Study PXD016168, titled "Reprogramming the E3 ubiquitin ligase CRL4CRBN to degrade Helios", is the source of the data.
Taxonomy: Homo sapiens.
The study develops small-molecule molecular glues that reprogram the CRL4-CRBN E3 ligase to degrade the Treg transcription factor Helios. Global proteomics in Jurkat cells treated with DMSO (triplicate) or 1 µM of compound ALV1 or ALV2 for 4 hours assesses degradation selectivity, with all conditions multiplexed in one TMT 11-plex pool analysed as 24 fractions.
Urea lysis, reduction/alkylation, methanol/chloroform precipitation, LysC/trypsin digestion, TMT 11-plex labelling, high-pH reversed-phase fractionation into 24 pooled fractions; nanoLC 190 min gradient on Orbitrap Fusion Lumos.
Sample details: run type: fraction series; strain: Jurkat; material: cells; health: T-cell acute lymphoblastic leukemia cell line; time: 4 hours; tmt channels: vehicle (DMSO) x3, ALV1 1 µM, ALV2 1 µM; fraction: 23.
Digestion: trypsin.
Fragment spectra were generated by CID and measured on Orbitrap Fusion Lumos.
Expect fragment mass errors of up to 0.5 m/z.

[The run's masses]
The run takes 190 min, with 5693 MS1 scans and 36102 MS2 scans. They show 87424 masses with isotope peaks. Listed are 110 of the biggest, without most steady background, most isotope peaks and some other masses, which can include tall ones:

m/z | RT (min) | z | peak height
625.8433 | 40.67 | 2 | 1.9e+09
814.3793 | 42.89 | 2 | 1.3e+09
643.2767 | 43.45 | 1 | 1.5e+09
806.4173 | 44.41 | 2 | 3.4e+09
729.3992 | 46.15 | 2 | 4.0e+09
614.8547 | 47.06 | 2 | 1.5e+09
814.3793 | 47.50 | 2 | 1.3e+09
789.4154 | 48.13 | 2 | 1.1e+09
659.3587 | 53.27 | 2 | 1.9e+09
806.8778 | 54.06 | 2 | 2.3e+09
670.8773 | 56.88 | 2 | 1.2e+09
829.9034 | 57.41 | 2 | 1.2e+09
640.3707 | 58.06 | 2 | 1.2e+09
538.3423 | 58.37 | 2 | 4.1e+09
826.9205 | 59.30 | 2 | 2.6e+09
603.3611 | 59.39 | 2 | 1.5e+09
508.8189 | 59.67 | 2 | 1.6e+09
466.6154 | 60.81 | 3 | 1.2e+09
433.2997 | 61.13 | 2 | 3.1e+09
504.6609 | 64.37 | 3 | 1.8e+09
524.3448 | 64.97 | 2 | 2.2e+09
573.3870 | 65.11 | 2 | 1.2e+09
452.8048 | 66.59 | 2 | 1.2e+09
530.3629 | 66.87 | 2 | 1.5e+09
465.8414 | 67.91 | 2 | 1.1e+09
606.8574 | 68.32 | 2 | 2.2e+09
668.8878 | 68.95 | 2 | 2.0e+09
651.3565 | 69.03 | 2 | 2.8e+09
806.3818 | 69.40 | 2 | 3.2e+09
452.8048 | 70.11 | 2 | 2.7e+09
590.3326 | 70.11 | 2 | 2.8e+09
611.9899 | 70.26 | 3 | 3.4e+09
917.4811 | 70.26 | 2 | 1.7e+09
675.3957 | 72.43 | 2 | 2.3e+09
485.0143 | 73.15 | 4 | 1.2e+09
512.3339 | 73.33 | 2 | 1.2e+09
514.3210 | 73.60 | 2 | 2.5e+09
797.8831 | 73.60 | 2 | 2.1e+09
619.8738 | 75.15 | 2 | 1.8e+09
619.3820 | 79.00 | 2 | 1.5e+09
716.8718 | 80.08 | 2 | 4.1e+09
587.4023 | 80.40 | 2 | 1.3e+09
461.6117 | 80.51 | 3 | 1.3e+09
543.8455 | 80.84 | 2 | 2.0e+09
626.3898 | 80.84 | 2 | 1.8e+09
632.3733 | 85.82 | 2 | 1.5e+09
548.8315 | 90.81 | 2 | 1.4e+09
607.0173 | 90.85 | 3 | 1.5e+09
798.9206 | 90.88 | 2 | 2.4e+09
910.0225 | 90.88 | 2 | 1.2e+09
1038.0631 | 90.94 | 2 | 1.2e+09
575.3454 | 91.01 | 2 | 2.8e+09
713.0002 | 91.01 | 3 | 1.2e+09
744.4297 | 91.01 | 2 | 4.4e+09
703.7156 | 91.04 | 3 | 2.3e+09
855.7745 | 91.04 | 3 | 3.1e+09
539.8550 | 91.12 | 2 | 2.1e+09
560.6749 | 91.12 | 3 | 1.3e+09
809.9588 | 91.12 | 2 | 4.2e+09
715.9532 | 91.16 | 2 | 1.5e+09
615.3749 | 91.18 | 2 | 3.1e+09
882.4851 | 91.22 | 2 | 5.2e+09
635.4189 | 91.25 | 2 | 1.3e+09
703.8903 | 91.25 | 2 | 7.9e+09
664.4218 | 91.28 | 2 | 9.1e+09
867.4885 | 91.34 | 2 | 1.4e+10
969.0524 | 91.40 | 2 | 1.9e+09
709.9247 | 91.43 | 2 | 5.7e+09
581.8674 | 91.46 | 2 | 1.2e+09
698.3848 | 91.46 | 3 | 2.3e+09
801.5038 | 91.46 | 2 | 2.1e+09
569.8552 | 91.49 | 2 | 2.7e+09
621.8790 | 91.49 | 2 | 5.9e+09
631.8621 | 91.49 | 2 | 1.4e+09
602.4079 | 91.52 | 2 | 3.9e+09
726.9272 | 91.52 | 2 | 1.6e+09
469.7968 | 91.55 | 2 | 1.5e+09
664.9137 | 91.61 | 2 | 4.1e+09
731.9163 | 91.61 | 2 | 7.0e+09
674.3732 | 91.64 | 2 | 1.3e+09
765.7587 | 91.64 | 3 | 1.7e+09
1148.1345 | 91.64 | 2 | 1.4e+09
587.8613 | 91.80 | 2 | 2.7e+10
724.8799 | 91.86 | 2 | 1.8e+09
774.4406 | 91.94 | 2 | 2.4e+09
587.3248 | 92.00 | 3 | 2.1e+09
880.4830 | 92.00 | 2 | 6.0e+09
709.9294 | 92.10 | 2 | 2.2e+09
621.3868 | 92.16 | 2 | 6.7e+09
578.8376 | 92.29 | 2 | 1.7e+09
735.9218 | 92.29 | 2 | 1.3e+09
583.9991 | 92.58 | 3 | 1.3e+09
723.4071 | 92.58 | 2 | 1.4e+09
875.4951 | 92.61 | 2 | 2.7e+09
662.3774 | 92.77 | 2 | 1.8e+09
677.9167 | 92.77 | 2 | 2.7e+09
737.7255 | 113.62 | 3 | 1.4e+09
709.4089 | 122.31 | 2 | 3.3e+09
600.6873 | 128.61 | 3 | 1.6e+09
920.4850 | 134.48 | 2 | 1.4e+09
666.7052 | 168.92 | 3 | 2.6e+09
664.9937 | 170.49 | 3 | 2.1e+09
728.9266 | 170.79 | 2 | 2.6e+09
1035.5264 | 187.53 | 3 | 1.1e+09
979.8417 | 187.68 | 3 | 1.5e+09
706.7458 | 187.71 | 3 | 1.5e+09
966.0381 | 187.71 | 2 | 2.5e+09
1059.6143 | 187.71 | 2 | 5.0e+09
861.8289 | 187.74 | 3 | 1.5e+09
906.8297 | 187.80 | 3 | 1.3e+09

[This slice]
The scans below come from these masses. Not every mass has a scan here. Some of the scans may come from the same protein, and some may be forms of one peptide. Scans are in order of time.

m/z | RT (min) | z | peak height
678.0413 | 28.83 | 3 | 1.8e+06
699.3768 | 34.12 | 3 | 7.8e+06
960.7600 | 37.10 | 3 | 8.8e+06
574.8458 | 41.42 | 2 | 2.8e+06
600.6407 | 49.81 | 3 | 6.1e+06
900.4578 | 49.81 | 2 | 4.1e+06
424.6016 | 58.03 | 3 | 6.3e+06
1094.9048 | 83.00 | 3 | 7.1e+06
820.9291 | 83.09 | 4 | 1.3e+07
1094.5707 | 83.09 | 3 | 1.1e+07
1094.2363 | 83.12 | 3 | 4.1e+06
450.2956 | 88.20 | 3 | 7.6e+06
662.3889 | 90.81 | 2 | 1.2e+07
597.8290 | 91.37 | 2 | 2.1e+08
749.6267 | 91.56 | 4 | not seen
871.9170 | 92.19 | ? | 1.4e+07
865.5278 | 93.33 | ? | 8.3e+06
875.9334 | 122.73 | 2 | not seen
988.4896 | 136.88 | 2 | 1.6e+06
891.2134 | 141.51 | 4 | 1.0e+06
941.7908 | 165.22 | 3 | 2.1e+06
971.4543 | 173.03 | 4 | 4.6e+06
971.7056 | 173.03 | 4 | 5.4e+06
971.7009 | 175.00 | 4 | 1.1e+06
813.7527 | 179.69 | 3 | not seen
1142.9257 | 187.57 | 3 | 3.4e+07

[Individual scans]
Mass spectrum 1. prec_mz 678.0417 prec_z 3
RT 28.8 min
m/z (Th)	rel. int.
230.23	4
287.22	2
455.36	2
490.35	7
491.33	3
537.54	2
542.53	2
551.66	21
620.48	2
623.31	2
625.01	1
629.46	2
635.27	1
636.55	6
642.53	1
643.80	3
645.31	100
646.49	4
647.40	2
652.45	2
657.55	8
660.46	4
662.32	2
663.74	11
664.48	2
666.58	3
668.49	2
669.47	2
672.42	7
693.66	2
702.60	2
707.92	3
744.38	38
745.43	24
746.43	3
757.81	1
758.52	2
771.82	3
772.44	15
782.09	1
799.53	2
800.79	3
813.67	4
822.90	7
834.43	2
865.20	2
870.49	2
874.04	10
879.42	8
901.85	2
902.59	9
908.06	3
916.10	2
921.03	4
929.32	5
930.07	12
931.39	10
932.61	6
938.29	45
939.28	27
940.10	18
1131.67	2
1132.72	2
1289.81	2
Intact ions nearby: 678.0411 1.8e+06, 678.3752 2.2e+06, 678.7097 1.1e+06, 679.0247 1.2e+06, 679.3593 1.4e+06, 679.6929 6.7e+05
Putative IDs: {"(tmt)-GPSASDK(tmt)PSQETLTR": 0.99}
Source protein: PHD finger protein 20 (PHF20, Q9BVI0)
Marked peaks: 645.31 y9++, 744.38 b6+, 745.43 b6+ iso1, 551.66 b7++, 931.39 y8+, 490.35 y4+, 771.82 b11++, 491.33 y4+ iso1, 834.43 y7+, 629.46 b5+

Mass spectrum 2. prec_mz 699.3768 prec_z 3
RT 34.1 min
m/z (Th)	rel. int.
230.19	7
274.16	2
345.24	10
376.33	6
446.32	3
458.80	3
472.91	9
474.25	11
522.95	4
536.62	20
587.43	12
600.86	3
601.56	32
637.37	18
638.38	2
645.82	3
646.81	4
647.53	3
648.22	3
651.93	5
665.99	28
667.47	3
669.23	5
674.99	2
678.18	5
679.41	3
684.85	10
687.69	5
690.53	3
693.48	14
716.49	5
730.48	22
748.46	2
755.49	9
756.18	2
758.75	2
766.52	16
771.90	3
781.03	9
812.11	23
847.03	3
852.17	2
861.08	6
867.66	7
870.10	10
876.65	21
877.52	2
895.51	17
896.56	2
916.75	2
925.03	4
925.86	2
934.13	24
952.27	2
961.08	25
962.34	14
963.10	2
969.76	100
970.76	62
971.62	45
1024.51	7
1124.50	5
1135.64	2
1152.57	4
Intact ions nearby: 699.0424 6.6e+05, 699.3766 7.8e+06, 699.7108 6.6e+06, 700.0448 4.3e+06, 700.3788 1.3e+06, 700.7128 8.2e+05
Putative IDs: {"(tmt)-DEIK(tmt)QEEETC(cam)K(tmt)": 0.99}
Source protein: Remodeling and spacing factor 1 (RSF1, Q96T23)
Marked peaks: 601.56 b6++, 665.99 b7++, 812.11 y9++, 730.48 b8++, 876.65 y10++, 637.37 y3+, 895.51 y5+, 766.52 y4+, 693.48 precursor-H2O+++, 587.43 b3+, 474.25 b2+, 345.24 b1+, 472.91 b4++, 755.49 y8++, 781.03 b9++, 1024.51 y6+, 861.08 b10++, 376.33 y1+, 1152.57 y7+, 446.32 a2+, 748.46 y4-H2O+, 896.56 y5+ iso1, 638.38 y3+ iso1

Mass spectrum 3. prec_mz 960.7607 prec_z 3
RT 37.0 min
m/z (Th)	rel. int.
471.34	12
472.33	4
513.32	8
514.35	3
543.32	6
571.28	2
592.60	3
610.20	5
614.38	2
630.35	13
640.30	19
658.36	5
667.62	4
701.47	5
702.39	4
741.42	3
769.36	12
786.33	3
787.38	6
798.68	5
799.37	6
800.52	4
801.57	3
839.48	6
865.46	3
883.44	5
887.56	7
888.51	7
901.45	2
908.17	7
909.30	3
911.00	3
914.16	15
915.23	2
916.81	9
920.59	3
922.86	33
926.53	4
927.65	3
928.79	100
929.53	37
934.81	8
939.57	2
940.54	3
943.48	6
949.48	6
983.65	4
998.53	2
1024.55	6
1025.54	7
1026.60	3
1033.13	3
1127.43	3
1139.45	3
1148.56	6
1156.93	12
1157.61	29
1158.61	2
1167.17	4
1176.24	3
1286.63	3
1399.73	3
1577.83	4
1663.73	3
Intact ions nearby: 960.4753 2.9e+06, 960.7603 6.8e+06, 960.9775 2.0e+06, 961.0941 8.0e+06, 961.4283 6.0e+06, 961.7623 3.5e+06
Putative IDs: {"(tmt)-ATS(ph)PSSSVSGDFDDGHHSVSTPGPSR": 0.65, "(tmt)-ATSPS(ph)SSVSGDFDDGHHSVSTPGPSR": 0.10, "(tmt)-ATSPSS(ph)SVSGDFDDGHHSVSTPGPSR": 0.05, "anything else": 0.20}
Source protein: Protein polybromo-1 (PBRM1, Q86U86), if the peptide is right
Marked peaks, taking the likeliest candidate: 471.34 b3-H3PO4+, 1156.93 y23++, 513.32 y5+, 887.56 y9+, 1024.55 y10+, 798.68 y15++, 701.47 y7+, 472.33 b3-H3PO4+ iso1, 514.35 y5+ iso1, 614.38 y6+

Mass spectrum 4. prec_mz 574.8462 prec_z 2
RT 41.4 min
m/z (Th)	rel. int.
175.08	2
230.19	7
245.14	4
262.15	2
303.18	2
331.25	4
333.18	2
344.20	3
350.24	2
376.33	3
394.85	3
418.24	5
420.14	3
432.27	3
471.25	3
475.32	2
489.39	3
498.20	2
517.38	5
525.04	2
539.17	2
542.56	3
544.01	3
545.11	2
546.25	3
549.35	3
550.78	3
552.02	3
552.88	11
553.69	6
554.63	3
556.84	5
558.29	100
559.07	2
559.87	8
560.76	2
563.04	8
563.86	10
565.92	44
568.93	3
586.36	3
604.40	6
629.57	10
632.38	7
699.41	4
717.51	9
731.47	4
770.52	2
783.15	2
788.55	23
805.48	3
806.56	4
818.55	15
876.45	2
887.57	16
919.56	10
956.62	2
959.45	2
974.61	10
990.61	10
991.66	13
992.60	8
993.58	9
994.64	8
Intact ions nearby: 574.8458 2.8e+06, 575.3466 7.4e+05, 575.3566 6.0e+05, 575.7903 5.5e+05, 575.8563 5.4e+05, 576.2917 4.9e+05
Putative IDs: {"(tmt)-TSVSLAVSR": 0.99}
Source protein: AP-2 complex subunit alpha-2 (AP2A2, O94973)
Marked peaks: 565.92 precursor-H2O++, 788.55 b6+, 887.57 b7+, 818.55 y8+, 974.61 b8+, 717.51 b5+, 632.38 y6+, 604.40 b4+, 517.38 b3+, 418.24 b2+, 731.47 y7+, 331.25 b1+, 699.41 b5-H2O+, 245.14 y2-NH3+, 344.20 y3-NH3+, 489.39 a3+, 586.36 b4-H2O+, 432.27 y4+, 175.08 y1+, 262.15 y2+, 770.52 b6-H2O+, 956.62 b8-H2O+, 303.18 a1+

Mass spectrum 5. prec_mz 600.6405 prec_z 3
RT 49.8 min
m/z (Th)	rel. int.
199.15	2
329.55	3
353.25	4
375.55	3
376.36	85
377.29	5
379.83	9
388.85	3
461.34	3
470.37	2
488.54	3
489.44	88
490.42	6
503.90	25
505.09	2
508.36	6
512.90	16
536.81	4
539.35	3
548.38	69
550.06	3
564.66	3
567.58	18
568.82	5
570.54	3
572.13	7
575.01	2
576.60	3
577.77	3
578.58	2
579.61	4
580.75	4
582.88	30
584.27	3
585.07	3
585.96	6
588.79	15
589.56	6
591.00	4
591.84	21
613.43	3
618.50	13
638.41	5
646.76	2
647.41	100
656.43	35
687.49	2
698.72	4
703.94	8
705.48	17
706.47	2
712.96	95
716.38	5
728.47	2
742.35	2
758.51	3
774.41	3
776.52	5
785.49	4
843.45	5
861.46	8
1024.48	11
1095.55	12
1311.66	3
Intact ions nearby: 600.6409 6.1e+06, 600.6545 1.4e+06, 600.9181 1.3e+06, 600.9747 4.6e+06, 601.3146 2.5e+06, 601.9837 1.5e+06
Putative IDs: {"(tmt)-AEDNDSYASEIK(tmt)": 0.99}
Source protein: Microtubule cross-linking factor 2 (MTCL2, O94964)
Marked peaks: 647.41 b10-H2O++, 712.96 b11++, 489.44 y2+, 376.36 y1+, 548.38 b8++, 656.43 b10++, 582.88 b9-H2O++, 503.90 b7-H2O++, 591.84 b9++, 705.48 y4+, 512.90 b7++, 618.50 y3+, 1095.55 b8+, 1024.48 b7+, 703.94 b11-H2O++, 861.46 b6+, 490.42 y2+ iso1, 843.45 b6-H2O+, 377.29 y1+ iso1, 776.52 y5+, 353.25 y4++, 1311.66 b10+, 758.51 y5-H2O+, 388.85 y5++, 539.35 b8-H2O++, 774.41 b5+, 461.34 y6-H2O++, 687.49 y4-H2O+, 470.37 y6++, 706.47 y4+ iso1

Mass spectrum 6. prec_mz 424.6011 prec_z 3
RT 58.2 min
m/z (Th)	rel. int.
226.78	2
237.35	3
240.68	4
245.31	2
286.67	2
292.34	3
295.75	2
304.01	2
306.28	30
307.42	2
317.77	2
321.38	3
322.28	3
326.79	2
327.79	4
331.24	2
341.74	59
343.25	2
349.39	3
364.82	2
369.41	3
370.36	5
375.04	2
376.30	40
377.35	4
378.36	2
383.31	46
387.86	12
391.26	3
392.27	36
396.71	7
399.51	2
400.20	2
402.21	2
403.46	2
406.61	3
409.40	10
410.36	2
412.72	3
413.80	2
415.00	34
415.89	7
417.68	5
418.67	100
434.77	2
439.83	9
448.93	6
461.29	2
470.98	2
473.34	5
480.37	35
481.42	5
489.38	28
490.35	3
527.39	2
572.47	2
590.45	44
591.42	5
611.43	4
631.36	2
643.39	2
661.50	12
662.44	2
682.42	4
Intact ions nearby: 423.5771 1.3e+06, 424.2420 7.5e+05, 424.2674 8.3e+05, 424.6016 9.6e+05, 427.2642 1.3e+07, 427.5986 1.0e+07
Putative IDs: {"(tmt)-LHMATLK(tmt)": 0.99}
Source protein: StAR-related lipid transfer protein 7, mitochondrial (STARD7, Q9NQZ5)
Marked peaks: 418.67 precursor-H2O+++, 341.74 b4++, 383.31 b5-H2O++, 590.45 y3+, 376.30 y1+, 392.27 b5++, 480.37 b2+, 306.28 b3++, 489.38 y2+, 387.86 y5-H2O++, 661.50 y4+, 439.83 b6-H2O++, 591.42 y3+ iso1, 481.42 b2+ iso1, 611.43 b3+, 377.35 y1+ iso1, 682.42 b4+, 490.35 y2+ iso1, 572.47 y3-H2O+, 343.25 b1+, 662.44 y4+ iso1

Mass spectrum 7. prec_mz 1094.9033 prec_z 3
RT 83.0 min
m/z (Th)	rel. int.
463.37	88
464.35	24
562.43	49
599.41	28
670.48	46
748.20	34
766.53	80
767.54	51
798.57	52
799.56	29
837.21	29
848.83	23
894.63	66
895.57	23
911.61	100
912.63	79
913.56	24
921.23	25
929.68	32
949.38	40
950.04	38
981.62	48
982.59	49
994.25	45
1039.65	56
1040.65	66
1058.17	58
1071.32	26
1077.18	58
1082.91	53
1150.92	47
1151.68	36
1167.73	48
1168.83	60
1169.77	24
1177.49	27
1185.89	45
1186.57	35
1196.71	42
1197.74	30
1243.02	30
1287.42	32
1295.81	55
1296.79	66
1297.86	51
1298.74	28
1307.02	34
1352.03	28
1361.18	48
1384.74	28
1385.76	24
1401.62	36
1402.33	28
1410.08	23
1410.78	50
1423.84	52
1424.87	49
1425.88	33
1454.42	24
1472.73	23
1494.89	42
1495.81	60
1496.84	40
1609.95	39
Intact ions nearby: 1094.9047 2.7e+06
Putative IDs: {"(tmt)-QQLAQIQQQQANSNSSTN(deam)TSQGFVSK(tmt) with an M+1 precursor": 0.30, "(tmt)-QQLAQIQQQQAN(deam)SNSSTNTSQGFVSK(tmt) with an M+1 precursor": 0.15, "(tmt)-QQLAQIQQQQANSNSSTNTSQGFVSK(tmt) with an M+2 precursor": 0.15, "(tmt)-QQLAQIQQQQ(deam)ANSNSSTNTSQGFVSK(tmt) with an M+1 precursor": 0.05, "anything else": 0.35}
Source protein: Isoform 2 of Enhancer of polycomb homolog 1 (EPC1, Q9H2F5-2) (or a close relative), if the peptide is right
Marked peaks, taking the likeliest candidate: 911.61 b6+, 463.37 y2+, 766.53 y5+, 894.63 y6+ or y15++, 1058.17 y18++, 1039.65 b7+, 1295.81 b9+, 798.57 b5+, 1423.84 b10+, 767.54 y5+ iso1, 1424.87 b10+ iso1, 562.43 y3+, 1167.73 b8+, 981.62 y7+, 670.48 b4+, 994.25 y17++, 1494.89 b11+, 949.38 b15++, 1186.57 y20++, 1307.02 y22++, 1287.42 b22++, 1243.02 y21++, 799.56 b5+ iso1, 1298.74 y10+, 599.41 b3+, 921.23 y16-H2O++, 464.35 y2+ iso1, 1385.76 y11+, 1410.08 b24++, 1472.73 y12+, 848.83 b13++

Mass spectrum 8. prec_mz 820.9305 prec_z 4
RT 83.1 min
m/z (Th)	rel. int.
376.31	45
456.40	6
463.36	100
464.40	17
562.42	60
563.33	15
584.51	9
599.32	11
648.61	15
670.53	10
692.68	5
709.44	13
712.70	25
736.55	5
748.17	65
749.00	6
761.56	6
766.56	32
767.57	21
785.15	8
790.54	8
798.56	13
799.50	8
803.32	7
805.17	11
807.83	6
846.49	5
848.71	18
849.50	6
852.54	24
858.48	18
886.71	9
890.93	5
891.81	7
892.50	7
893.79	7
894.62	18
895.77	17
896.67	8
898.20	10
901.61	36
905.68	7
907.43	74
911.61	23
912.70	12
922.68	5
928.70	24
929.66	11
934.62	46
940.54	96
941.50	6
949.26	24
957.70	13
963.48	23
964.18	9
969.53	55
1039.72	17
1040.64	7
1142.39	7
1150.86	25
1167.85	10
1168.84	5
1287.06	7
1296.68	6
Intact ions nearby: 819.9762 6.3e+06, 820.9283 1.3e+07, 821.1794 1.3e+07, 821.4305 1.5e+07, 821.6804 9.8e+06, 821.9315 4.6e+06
Putative IDs: {"(tmt)-QQLAQIQQQQANSNSSTNTSQGFVSK(tmt)": 0.99}
Source protein: Isoform 2 of Enhancer of polycomb homolog 1 (EPC1, Q9H2F5-2) (or a close relative)
Marked peaks: 463.36 y2+, 748.17 b11++, 562.42 y3+, 376.31 y1+, 766.56 y5+, 712.70 b10++, 1150.86 b19++, 949.26 b15++, 911.61 b6+, 894.62 y6+, 848.71 b13++, 464.40 y2+ iso1, 1039.72 b7+, 563.33 y3+ iso1, 648.61 b9++, 798.56 b5+, 709.44 y4+, 912.70 b6+ iso1, 599.32 b3+ or y9++, 805.17 b12++, 1167.85 b8+, 670.53 b4+, 584.51 b8++, 799.50 b5+ iso1, 1040.64 b7+ iso1, 905.68 b14++, 736.55 y12++, 1168.84 b8+ iso1

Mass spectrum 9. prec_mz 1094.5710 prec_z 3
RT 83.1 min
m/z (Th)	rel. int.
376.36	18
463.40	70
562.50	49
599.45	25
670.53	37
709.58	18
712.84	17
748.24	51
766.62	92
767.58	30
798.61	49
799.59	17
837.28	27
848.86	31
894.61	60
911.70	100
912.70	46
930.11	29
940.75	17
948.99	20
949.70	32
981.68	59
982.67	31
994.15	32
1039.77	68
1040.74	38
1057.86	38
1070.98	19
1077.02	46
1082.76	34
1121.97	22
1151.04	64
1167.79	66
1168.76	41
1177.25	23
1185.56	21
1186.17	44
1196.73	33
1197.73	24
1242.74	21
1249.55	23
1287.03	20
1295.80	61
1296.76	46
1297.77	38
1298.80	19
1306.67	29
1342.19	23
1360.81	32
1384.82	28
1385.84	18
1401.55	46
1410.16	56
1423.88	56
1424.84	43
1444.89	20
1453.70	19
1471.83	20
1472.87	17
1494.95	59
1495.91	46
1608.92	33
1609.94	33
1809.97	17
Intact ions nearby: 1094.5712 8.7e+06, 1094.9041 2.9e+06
Putative IDs: {"(tmt)-QQLAQIQQQQANSNSSTN(deam)TSQGFVSK(tmt)": 0.20, "(tmt)-QQLAQIQQQQAN(deam)SNSSTNTSQGFVSK(tmt)": 0.15, "(tmt)-QQLAQIQQQQ(deam)ANSNSSTNTSQGFVSK(tmt)": 0.10, "(tmt)-QQLAQIQQQ(deam)QANSNSSTNTSQGFVSK(tmt)": 0.10, "anything else": 0.45}
Source protein: Isoform 2 of Enhancer of polycomb homolog 1 (EPC1, Q9H2F5-2) (or a close relative), if the peptide is right
Marked peaks, taking the likeliest candidate: 911.70 b6+, 766.62 y5+, 463.40 y2+, 1039.77 b7+, 1167.79 b8+, 1151.04 b19++, 1295.80 b9+, 894.61 y6+, 1494.95 b11+, 981.68 y7+, 1410.16 b24++, 1423.88 b10+, 562.50 y3+, 798.61 b5+, 1401.55 b24-H2O++, 912.70 b6+ iso1, 1296.76 b9+ iso1, 1495.91 b11+ iso1, 1186.17 y20++, 1424.84 b10+ iso1, 1168.76 b8+ iso1, 1040.74 b7+ iso1, 670.53 b4+, 1082.76 y8+, 1609.94 b12+ iso1, 1608.92 b12+, 1360.81 b23++, 994.15 y17++, 982.67 y7+ iso1, 848.86 b13++, 767.58 y5+ iso1, 930.11 y16++, 1306.67 y22++, 837.28 y14++, 599.45 b3+, 1197.73 y9+, 1177.25 y20-H2O++, 1342.19 y23++, 1121.97 y19++, 1242.74 y21++, 1444.89 b25-H2O++, 948.99 b15++, 1287.03 b22++, 1453.70 b25++ or y25-H2O++, 1298.80 y10+, 709.58 y4+, 1385.84 y11+, 376.36 y1+, 1809.97 b14+, 799.59 b5+ iso1, 1472.87 y12+

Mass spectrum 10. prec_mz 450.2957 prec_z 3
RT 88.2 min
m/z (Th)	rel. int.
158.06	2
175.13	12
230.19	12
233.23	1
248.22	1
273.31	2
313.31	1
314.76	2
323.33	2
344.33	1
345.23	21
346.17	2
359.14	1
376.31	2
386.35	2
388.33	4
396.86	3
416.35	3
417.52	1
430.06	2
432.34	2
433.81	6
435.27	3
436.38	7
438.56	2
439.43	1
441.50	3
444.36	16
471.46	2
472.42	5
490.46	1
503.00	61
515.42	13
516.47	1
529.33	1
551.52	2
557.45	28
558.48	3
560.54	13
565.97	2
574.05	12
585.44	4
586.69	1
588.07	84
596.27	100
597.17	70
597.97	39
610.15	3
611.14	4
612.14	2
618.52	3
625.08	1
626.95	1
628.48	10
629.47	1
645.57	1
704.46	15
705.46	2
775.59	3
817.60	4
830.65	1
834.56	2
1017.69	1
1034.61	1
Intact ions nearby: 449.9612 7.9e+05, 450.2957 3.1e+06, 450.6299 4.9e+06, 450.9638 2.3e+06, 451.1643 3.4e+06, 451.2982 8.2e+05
Putative IDs: {"(tmt)-DVLFLRK(tmt)": 0.99}
Source protein: Uncharacterized protein encoded by LINC02872 (LINC02872, A2RU37)
Marked peaks: 503.00 y6++, 557.45 b3+, 345.23 b1+, 444.36 b2+, 704.46 b4+, 515.42 y2-NH3+, 628.48 y3-NH3+, 817.60 b5+, 396.86 y4++, 558.48 b3+ iso1, 775.59 y4-NH3+, 416.35 a2+, 705.46 b4+ iso1, 323.33 y3++, 629.47 y3-NH3+ iso1, 516.47 y2-NH3+ iso1

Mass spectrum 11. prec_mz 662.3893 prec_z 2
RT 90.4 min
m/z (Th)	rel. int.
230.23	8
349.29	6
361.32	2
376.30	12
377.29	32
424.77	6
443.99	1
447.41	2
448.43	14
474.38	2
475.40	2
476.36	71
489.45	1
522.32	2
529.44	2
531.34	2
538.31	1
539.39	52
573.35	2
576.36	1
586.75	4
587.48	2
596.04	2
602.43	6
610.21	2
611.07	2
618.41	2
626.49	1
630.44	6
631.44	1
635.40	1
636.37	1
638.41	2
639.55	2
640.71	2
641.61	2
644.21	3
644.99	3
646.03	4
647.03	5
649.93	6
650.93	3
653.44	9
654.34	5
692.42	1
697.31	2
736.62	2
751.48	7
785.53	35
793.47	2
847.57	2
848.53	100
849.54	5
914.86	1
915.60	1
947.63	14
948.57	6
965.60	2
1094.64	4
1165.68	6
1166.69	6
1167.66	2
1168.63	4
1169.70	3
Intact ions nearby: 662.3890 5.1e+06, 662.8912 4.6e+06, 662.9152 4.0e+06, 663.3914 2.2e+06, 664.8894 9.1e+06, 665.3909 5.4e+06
Putative IDs: {"(tmt)-FVPPDYK(tmt)": 0.99}
Source protein: 3'-5' RNA nuclease TATDN2 (TATDN2, Q93075)
Marked peaks: 848.53 y5+, 476.36 b2+, 539.39 y2+, 785.53 b5+, 377.29 b1+, 448.43 a2+, 947.63 y6+, 376.30 y1+, 653.44 precursor-H2O++, 751.48 y4+, 349.29 a1+, 424.77 y5++, 948.57 b6+, 849.54 y5+ iso1, 474.38 y6++, 573.35 b3+

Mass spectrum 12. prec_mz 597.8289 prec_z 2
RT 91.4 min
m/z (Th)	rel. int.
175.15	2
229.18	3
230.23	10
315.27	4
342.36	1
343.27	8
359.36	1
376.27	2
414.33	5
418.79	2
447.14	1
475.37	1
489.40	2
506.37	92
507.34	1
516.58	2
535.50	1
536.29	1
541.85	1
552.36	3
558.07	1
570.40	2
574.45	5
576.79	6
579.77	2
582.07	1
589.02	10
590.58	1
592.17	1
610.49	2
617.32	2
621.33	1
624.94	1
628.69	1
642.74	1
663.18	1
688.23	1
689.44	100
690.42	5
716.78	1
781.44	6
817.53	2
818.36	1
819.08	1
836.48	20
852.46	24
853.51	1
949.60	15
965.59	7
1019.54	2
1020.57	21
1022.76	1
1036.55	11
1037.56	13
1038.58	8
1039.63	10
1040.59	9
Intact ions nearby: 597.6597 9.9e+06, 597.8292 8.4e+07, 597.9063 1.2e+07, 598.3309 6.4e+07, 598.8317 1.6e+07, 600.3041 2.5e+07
Putative IDs: {"(tmt)-LAC(cam)DFLAR": 0.99}
Source protein: pre-rRNA 2'-O-ribose RNA methyltransferase FTSJ3 (FTSJ3, Q8IY81)
Marked peaks: 689.44 b4+, 506.37 y4+, 852.46 y7+, 1020.57 b7+, 836.48 b5+, 949.60 b6+, 589.02 precursor-H2O++, 343.27 b1+, 781.44 y6+, 414.33 b2+, 690.42 b4+ iso1, 574.45 b3+, 315.27 a1+, 229.18 y2-NH3+, 175.15 y1+, 489.40 y4-NH3+, 853.51 y7+ iso1, 507.34 y4+ iso1

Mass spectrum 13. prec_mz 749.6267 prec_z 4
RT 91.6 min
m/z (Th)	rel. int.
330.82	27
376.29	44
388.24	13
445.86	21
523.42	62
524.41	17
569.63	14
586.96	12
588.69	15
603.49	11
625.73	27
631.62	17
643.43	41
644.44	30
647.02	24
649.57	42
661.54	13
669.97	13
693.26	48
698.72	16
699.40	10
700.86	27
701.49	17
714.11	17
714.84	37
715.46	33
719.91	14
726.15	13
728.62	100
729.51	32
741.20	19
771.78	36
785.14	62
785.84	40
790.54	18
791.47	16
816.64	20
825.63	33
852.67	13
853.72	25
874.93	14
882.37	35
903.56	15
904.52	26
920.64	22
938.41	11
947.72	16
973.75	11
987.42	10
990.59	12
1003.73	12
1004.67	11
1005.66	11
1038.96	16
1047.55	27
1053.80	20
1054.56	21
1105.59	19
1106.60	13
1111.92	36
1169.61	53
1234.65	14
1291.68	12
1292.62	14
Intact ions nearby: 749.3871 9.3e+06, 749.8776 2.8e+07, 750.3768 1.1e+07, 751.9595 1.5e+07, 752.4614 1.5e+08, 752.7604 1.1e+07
Putative IDs: {"(tmt)-QAVDFLSNEGHIYSTVDDDHFK(tmt)": 0.99}
Source protein: Replication protein A 32 kDa subunit (RPA2, P15927)
Marked peaks: 728.62 y10++, 523.42 y2+, 785.14 y11++, 376.29 y1+, 643.43 b4+, 714.84 b11++, 882.37 y13++, 330.82 y3++, 853.72 y12++, 647.02 y9++, 445.86 y5++, 1053.80 b17++, 790.54 b5+, 631.62 y14+++, 524.41 y2+ iso1, 698.72 y16+++, 903.56 b6+, 588.69 y13+++, 1292.62 y9+, 569.63 y12+++, 1234.65 y19++, 388.24 y4++, 852.67 b13++, 1003.73 y15++, 990.59 b7+, 603.49 y8++, 1005.66 y6+

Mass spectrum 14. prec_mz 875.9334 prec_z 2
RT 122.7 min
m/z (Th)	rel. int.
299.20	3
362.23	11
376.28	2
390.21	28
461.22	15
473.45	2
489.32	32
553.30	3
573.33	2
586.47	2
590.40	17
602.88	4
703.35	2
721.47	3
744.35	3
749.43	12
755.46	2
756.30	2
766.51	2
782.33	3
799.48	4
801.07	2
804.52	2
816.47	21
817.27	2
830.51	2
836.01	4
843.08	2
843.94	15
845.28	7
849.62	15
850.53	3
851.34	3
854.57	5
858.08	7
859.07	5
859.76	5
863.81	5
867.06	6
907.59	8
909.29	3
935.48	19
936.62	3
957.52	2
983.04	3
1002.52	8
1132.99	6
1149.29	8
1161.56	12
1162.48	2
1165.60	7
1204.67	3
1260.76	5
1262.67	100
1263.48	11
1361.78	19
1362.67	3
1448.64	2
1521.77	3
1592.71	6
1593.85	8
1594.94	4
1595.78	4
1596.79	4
Putative IDs: {"(tmt)-C(cam)VPYWPEVGMQR": 0.99}
Source protein: Tyrosine-protein phosphatase non-receptor type 6 (PTPN6, P29350)
Marked peaks: 1262.67 y10+, 489.32 b2+, 390.21 b1+, 816.47 y7+, 1361.78 y11+, 935.48 b5+, 590.40 y5+, 461.22 a2+, 1161.56 b7+, 749.43 b4+, 1263.48 y10+ iso1, 362.23 a1+, 1002.52 y8+, 907.59 a5+, 1165.60 y9+, 867.06 precursor-H2O++, 1260.76 b8+, 799.48 y7-NH3+, 721.47 a4+, 936.62 b5+ iso1, 1362.67 y11+ iso1, 573.33 y5-NH3+, 1448.64 b10+, 1162.48 b7+ iso1, 586.47 b3+

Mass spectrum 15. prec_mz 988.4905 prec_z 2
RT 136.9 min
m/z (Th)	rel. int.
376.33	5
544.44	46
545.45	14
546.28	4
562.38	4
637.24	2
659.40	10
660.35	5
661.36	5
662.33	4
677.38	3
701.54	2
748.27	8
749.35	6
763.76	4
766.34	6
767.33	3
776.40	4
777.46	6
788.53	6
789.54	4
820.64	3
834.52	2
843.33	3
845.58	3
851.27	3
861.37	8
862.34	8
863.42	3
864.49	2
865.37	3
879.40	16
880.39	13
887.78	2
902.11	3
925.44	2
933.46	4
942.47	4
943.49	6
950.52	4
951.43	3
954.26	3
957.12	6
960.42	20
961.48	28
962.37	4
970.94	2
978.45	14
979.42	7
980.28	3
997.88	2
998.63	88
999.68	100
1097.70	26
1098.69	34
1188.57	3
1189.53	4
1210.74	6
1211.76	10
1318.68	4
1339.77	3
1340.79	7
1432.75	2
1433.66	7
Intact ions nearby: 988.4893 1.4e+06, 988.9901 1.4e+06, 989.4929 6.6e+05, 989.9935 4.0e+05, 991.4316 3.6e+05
Putative IDs: {"SDDDGFEIVPIEDPAK(tmt)": 0.99}
Source protein: pre-rRNA 2'-O-ribose RNA methyltransferase FTSJ3 (FTSJ3, Q8IY81)
Marked peaks: 998.63 y7+, 544.44 y3+, 961.48 b9-NH3+, 1097.70 y8+, 960.42 b9-H2O+, 879.40 b8+, 545.45 y3+ iso1, 978.45 b9+, 659.40 y4+, 861.37 b8-H2O+, 748.27 b7-H2O+, 979.42 b9+ iso1, 1210.74 y9+, 788.53 y5+, 766.34 b7+, 376.33 y1+, 660.35 y4+ iso1, 789.54 y5+ iso1, 962.37 b9-NH3+ iso1, 1339.77 y10+, 767.33 b7+ iso1, 1188.57 b11+, 1432.75 b13+, 637.24 b6+

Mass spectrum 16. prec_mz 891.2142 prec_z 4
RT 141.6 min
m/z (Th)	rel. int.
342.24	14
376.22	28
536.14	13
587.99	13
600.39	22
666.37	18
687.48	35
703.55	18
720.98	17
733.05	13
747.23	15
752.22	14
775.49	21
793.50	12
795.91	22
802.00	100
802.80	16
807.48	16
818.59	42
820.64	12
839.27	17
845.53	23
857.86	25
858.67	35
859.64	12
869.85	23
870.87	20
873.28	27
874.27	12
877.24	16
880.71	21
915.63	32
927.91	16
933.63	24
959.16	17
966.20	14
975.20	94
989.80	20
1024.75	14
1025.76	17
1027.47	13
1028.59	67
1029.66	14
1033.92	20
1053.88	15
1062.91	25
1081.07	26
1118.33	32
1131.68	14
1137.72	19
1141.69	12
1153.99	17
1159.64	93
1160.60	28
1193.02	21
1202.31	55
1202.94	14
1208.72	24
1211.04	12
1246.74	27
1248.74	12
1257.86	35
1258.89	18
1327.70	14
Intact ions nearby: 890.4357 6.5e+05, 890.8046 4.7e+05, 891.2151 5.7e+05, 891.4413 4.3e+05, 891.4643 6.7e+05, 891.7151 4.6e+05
Putative IDs: {"(tmt)-LQESPEDMPAGQTPHTVILFAHN(deam)DLVDK(tmt)": 0.98}
Source protein: DNA replication licensing factor MCM4 (MCM4, P33991)
Marked peaks: 802.00 y20+++, 975.20 b16++ or y15++, 1159.64 b8+, 1028.59 b7+, 1202.31 y20++, 818.59 y5+, 687.48 b4+, 1118.33 y18++, 915.63 b23+++ or b15-H2O++, 1160.60 b8+ iso1, 376.22 y1+, 1246.74 b21++, 933.63 y6+, 600.39 b3+, 1137.72 b19++, 703.55 y4+, 1153.99 y19++, 1025.76 y16++, 1029.66 b7+ iso1, 1024.75 b17++ or b26+++, 966.20 b16-H2O++ or y15-H2O++, 1131.68 a8+, 1327.70 b10+, 1141.69 y8+

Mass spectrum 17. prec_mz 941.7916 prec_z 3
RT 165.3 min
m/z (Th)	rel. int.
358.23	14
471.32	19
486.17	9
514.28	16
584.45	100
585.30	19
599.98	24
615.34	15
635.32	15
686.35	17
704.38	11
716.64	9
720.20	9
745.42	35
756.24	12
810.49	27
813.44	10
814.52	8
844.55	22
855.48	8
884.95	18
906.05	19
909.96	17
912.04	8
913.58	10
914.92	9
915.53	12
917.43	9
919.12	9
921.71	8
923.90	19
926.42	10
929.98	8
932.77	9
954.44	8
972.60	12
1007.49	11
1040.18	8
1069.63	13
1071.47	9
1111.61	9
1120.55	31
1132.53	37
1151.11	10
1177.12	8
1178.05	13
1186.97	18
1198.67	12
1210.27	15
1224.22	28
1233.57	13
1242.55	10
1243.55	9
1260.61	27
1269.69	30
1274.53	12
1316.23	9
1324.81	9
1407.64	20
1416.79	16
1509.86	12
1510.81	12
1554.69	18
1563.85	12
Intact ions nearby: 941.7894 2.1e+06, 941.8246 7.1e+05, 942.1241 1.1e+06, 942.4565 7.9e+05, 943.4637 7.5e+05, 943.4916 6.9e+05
Putative IDs: {"(tmt)-QLIPEMQEAFFQC(cam)QVC(cam)AHTTR": 0.99}
Source protein: DNA replication licensing factor MCM4 (MCM4, P33991)
Marked peaks: 584.45 b3+, 1132.53 y9+, 745.42 y6+, 1269.69 b9+, 1224.22 b18++, 810.49 b5+, 1260.61 y10+, 844.55 y7+, 1407.64 y11+, 471.32 b2+, 585.30 y5+, 1554.69 y12+, 514.28 y4+, 1416.79 b10+, 358.23 b1+, 1069.63 b7+, 1233.57 y20++, 1274.53 b19++, 1563.85 b11+, 1198.67 b8+, 972.60 y8+, 704.38 y11++, 1007.49 y16++, 926.42 b13++, 1242.55 y10-H2O+, 913.58 a6+, 813.44 y13++, 1316.23 b20-H2O++, 1243.55 y10-H2O+ iso1, 917.43 b13-H2O++, 1177.12 y19++, 1040.18 b15++, 954.44 y8-H2O+

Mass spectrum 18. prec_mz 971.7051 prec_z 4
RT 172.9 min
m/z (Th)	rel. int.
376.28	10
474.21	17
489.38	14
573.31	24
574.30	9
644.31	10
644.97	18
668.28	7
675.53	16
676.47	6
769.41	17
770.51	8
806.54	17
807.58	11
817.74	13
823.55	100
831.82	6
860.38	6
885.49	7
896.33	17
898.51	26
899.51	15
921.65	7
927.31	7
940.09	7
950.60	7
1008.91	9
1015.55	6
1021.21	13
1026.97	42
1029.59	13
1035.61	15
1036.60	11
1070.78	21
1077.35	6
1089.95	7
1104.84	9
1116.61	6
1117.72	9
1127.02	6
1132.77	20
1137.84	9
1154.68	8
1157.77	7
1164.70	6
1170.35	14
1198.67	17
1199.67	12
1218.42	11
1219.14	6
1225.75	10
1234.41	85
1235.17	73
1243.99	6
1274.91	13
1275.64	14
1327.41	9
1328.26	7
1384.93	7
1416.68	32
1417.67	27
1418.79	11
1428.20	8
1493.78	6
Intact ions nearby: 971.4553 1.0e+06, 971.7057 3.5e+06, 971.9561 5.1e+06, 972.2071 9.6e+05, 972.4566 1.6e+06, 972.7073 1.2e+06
Putative IDs: {"(tmt)-EDVPVEMSN(deam)GEPGC(cam)HYFEQLHYNDMWLK(tmt)": 0.35, "(tmt)-EDVPVEMSNGEPGC(cam)HYFEQ(deam)LHYNDMWLK(tmt)": 0.30, "(tmt)-EDVPVEMSNGEPGC(cam)HYFEQLHYNDMWLK(tmt) with an M+1 precursor": 0.20, "anything else": 0.15}
Source protein: Protein polybromo-1 (PBRM1, Q86U86)
Marked peaks, taking the likeliest candidate: 823.55 y17+++, 1234.41 y17++, 1026.97 b24+++, 898.51 b6+, 573.31 b3+, 1070.78 b25+++, 1132.77 b26+++, 644.97 b10++, 806.54 y4+, 896.33 b21+++, 1198.67 y7+, 474.21 b2+, 769.41 b5+, 675.53 y3+, 1035.61 y6+, 899.51 b6+ iso1, 489.38 y2+, 1274.91 b20++, 1029.59 b7+, 1199.67 y7+ iso1, 807.58 y4+ iso1, 1036.60 y6+ iso1, 1218.42 b19++, 376.28 y1+, 1137.84 y26+++, 1327.41 y19++, 574.30 b3+ iso1, 1104.84 y25+++, 1154.68 b18++, 1428.20 y21++, 770.51 b5+ iso1, 921.65 y5+, 1089.95 b17++, 1384.93 y20++, 668.28 y8++, 1493.78 y22++, 1077.35 y14++, 676.47 y3+ iso1, 1116.61 b8+

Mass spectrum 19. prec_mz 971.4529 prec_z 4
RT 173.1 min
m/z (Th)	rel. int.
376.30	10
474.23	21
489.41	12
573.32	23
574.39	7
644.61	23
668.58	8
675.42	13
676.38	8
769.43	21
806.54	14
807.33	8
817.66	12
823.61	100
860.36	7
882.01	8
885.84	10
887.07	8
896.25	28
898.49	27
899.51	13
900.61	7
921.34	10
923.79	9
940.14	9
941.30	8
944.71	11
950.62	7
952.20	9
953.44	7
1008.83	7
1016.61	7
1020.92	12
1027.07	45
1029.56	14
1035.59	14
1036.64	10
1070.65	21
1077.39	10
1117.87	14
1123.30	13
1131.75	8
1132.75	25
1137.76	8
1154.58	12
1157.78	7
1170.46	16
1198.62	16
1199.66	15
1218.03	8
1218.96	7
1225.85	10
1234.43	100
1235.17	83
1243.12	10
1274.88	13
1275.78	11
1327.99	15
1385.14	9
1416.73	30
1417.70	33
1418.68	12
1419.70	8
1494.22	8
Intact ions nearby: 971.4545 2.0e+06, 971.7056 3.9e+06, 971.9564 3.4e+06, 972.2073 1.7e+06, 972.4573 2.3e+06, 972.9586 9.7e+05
Putative IDs: {"(tmt)-EDVPVEMSNGEPGC(cam)HYFEQLHYNDMWLK(tmt)": 0.99}
Source protein: Protein polybromo-1 (PBRM1, Q86U86)
Marked peaks: 1234.43 y17++, 1417.70 b11+ iso1, 1416.73 b11+, 898.49 b6+, 573.32 b3+, 474.23 b2+, 769.43 b5+, 1198.62 y7+, 1199.66 y7+ iso1, 1029.56 b7+, 806.54 y4+, 1035.59 y6+, 675.42 y3+, 899.51 b6+ iso1, 1274.88 b20++, 489.41 y2+, 376.30 y1+, 1077.39 y14++, 1036.64 y6+ iso1, 952.20 y21+++, 1218.03 b19++, 668.58 y8++, 574.39 b3+ iso1

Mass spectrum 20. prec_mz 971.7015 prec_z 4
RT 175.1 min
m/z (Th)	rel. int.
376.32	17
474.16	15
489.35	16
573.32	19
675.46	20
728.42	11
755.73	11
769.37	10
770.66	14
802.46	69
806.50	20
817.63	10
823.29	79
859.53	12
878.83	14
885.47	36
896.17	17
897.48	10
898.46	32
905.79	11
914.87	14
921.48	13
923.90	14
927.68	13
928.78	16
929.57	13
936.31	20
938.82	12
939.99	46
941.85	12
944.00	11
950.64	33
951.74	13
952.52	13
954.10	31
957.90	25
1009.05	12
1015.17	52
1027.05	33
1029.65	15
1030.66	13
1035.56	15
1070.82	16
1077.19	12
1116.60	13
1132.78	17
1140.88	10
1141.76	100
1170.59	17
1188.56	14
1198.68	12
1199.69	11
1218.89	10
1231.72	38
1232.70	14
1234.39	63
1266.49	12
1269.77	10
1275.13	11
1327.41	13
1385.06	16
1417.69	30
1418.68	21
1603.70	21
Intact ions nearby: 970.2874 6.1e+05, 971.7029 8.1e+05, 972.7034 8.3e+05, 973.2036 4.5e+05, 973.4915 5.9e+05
Relative to scan 19, this peptide measures about 0.99 Da heavier. Shared peaks include that scan's y2+, y3+, y4+, y6+, y7+, y14++, y17++ and y21+++.
Putative IDs: {"(tmt)-EDVPVEMSN(deam)GEPGC(cam)HYFEQLHYNDMWLK(tmt)": 0.65, "(tmt)-EDVPVEMSNGEPGC(cam)HYFEQ(deam)LHYNDMWLK(tmt)": 0.30}
Source protein: Protein polybromo-1 (PBRM1, Q86U86)
Marked peaks, taking the likeliest candidate: 823.29 y17+++, 1234.39 y17++, 1231.72 b9+, 885.47 y19+++, 950.64 b22+++, 1027.05 b24+++, 898.46 b6+, 1417.69 b11+, 1418.68 b11+ iso1, 675.46 y3+, 806.50 y4+, 573.32 b3+, 376.32 y1+, 1132.78 b26+++, 489.35 y2+, 1385.06 y20++, 1070.82 b25+++, 1029.65 b7+, 474.16 b2+, 1035.56 y6+, 1232.70 b9+ iso1, 921.48 y5+, 1116.60 b8+, 1327.41 y19++, 952.52 y21+++, 1030.66 b7+ iso1, 1198.68 y7+, 1077.19 y14++, 1199.69 y7+ iso1, 1275.13 b20++, 1218.89 b19++, 769.37 b5+

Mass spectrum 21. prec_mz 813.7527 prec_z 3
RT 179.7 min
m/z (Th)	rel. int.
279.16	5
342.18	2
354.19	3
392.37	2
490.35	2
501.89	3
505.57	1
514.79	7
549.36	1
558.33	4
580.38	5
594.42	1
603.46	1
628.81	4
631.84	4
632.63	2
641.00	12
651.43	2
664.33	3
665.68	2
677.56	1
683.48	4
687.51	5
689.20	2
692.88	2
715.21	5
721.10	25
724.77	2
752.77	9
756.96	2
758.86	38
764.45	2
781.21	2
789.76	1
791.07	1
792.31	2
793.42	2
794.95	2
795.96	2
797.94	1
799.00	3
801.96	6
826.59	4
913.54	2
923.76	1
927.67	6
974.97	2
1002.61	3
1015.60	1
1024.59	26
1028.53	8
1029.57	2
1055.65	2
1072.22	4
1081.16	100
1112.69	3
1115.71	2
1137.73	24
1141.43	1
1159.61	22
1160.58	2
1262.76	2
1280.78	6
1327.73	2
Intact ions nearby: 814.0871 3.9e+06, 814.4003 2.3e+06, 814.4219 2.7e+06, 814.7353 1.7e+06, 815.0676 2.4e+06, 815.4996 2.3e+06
Compared with scan 16, the neutral mass is about 1122.59 Da lighter. The peaks in common include scan 16's b4+, b7+, b8+ and b19++. Shifted by that mass, divided by the ion's charge: scan 16's y20++ to 641.00 (y12++ here).
Putative IDs: {"(tmt)-LQESPEDMPAGQTPHTVILF": 0.99}
Source protein: DNA replication licensing factor MCM4 (MCM4, P33991)
Marked peaks: 1081.16 b18++, 1024.59 b17++, 1137.73 b19++, 1159.61 b8+, 641.00 y12++, 1028.53 b7+, 927.67 y8+, 1280.78 y12+, 687.51 b4+, 279.16 y2+, 826.59 y7+, 1072.22 b18-H2O++, 664.33 b10++, 1112.69 y10+, 1160.58 b8+ iso1, 1029.57 b7+ iso1

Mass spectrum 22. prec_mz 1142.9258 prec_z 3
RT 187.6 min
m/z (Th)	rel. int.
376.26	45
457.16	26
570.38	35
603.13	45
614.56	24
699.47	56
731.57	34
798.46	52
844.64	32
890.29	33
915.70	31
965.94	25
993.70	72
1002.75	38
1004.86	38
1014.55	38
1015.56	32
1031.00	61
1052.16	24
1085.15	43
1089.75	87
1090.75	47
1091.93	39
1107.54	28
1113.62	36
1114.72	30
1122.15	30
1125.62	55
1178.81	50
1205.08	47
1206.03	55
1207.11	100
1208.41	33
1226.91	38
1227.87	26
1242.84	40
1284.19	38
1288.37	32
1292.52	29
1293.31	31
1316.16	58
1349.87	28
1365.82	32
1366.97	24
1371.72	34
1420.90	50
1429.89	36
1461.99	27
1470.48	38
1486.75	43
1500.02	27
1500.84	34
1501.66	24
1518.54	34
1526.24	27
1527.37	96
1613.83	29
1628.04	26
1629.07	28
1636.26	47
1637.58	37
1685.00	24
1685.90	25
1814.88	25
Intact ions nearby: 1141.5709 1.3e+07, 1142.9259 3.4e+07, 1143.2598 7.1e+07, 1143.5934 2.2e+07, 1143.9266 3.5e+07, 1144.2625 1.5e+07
Putative IDs: {"(tmt)-NLLEVSEVEQELAC(cam)QNDHSSALQNIK(tmt)": 0.99}
Source protein: Vacuolar protein sorting-associated protein 45 (VPS45, Q9NRW7)
Marked peaks: 1207.11 y19++, 1089.75 y8+, 699.47 b4+, 798.46 b5+, 1090.75 y8+ iso1, 376.26 y1+, 1242.84 b9+, 1002.75 y7+, 1014.55 b7+, 1226.91 y9+, 1113.62 b8+, 570.38 b3+, 731.57 y4+, 844.64 y5+, 915.70 y6+, 1114.72 b8+ iso1, 1292.52 b21++, 1500.02 b11+, 1526.24 b25++, 457.16 b2+, 1227.87 y9+ iso1, 1814.88 y14+

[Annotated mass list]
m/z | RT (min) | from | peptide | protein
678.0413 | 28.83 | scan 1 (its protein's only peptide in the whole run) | (tmt)-GPSASDK(tmt)PSQETLTR | PHF20 (rests on one peptide)
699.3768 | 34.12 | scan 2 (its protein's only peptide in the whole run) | (tmt)-DEIK(tmt)QEEETC(cam)K(tmt) | RSF1 (rests on one peptide)
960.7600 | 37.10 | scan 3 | (tmt)-ATS(ph)PSSSVSGDFDDGHHSVSTPGPSR (uncertain) | PBRM1, if the peptide is right
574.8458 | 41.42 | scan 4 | (tmt)-TSVSLAVSR | AP2A2
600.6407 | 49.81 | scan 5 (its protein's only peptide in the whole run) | (tmt)-AEDNDSYASEIK(tmt) | MTCL2 (rests on one peptide)
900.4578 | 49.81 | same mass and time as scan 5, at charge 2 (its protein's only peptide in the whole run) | (tmt)-AEDNDSYASEIK(tmt) | MTCL2 (rests on one peptide)
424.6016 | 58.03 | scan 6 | (tmt)-LHMATLK(tmt) | STARD7
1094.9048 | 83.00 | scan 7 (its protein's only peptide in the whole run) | (tmt)-QQLAQIQQQQANSNSSTN(deam)TSQGFVSK(tmt) with an M+1 precursor (only a guess) | EPC1 (or a close relative), if the peptide is right (rests on one peptide)
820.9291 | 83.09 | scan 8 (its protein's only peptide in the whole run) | (tmt)-QQLAQIQQQQANSNSSTNTSQGFVSK(tmt) | EPC1 (or a close relative) (rests on one peptide)
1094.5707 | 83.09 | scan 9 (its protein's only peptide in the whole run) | (tmt)-QQLAQIQQQQANSNSSTN(deam)TSQGFVSK(tmt) (only a guess) | EPC1 (or a close relative), if the peptide is right (rests on one peptide)
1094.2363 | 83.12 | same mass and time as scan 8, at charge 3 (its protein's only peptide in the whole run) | (tmt)-QQLAQIQQQQANSNSSTNTSQGFVSK(tmt) | EPC1 (or a close relative) (rests on one peptide)
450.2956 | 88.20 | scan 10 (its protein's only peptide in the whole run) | (tmt)-DVLFLRK(tmt) | LINC02872 (rests on one peptide)
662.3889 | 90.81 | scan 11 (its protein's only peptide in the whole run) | (tmt)-FVPPDYK(tmt) | TATDN2 (rests on one peptide)
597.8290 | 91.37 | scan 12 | (tmt)-LAC(cam)DFLAR | FTSJ3
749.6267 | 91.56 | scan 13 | (tmt)-QAVDFLSNEGHIYSTVDDDHFK(tmt) | RPA2
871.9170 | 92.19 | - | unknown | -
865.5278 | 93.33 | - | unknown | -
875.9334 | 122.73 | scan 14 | (tmt)-C(cam)VPYWPEVGMQR | PTPN6
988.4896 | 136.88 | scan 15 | SDDDGFEIVPIEDPAK(tmt) | FTSJ3
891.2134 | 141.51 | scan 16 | (tmt)-LQESPEDMPAGQTPHTVILFAHN(deam)DLVDK(tmt) | MCM4
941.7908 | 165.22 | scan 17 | (tmt)-QLIPEMQEAFFQC(cam)QVC(cam)AHTTR | MCM4
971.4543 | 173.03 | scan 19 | (tmt)-EDVPVEMSNGEPGC(cam)HYFEQLHYNDMWLK(tmt) | PBRM1
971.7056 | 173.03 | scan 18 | (tmt)-EDVPVEMSN(deam)GEPGC(cam)HYFEQLHYNDMWLK(tmt) (modification uncertain) | PBRM1
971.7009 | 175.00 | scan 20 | (tmt)-EDVPVEMSN(deam)GEPGC(cam)HYFEQLHYNDMWLK(tmt) (site uncertain) | PBRM1
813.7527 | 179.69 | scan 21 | (tmt)-LQESPEDMPAGQTPHTVILF | MCM4
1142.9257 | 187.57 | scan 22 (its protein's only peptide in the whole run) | (tmt)-NLLEVSEVEQELAC(cam)QNDHSSALQNIK(tmt) | VPS45 (rests on one peptide)

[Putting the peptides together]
- Scans 12 and 15: 2 peptides of pre-rRNA 2'-O-ribose RNA methyltransferase FTSJ3 (FTSJ3, Q8IY81). These scans cover residues 143-150 and 644-659 of its 847 residues.
- Scans 16, 17 and 21: 3 peptides of DNA replication licensing factor MCM4 (MCM4, P33991). These scans cover residues 294-314 and 354-381 of its 863 residues.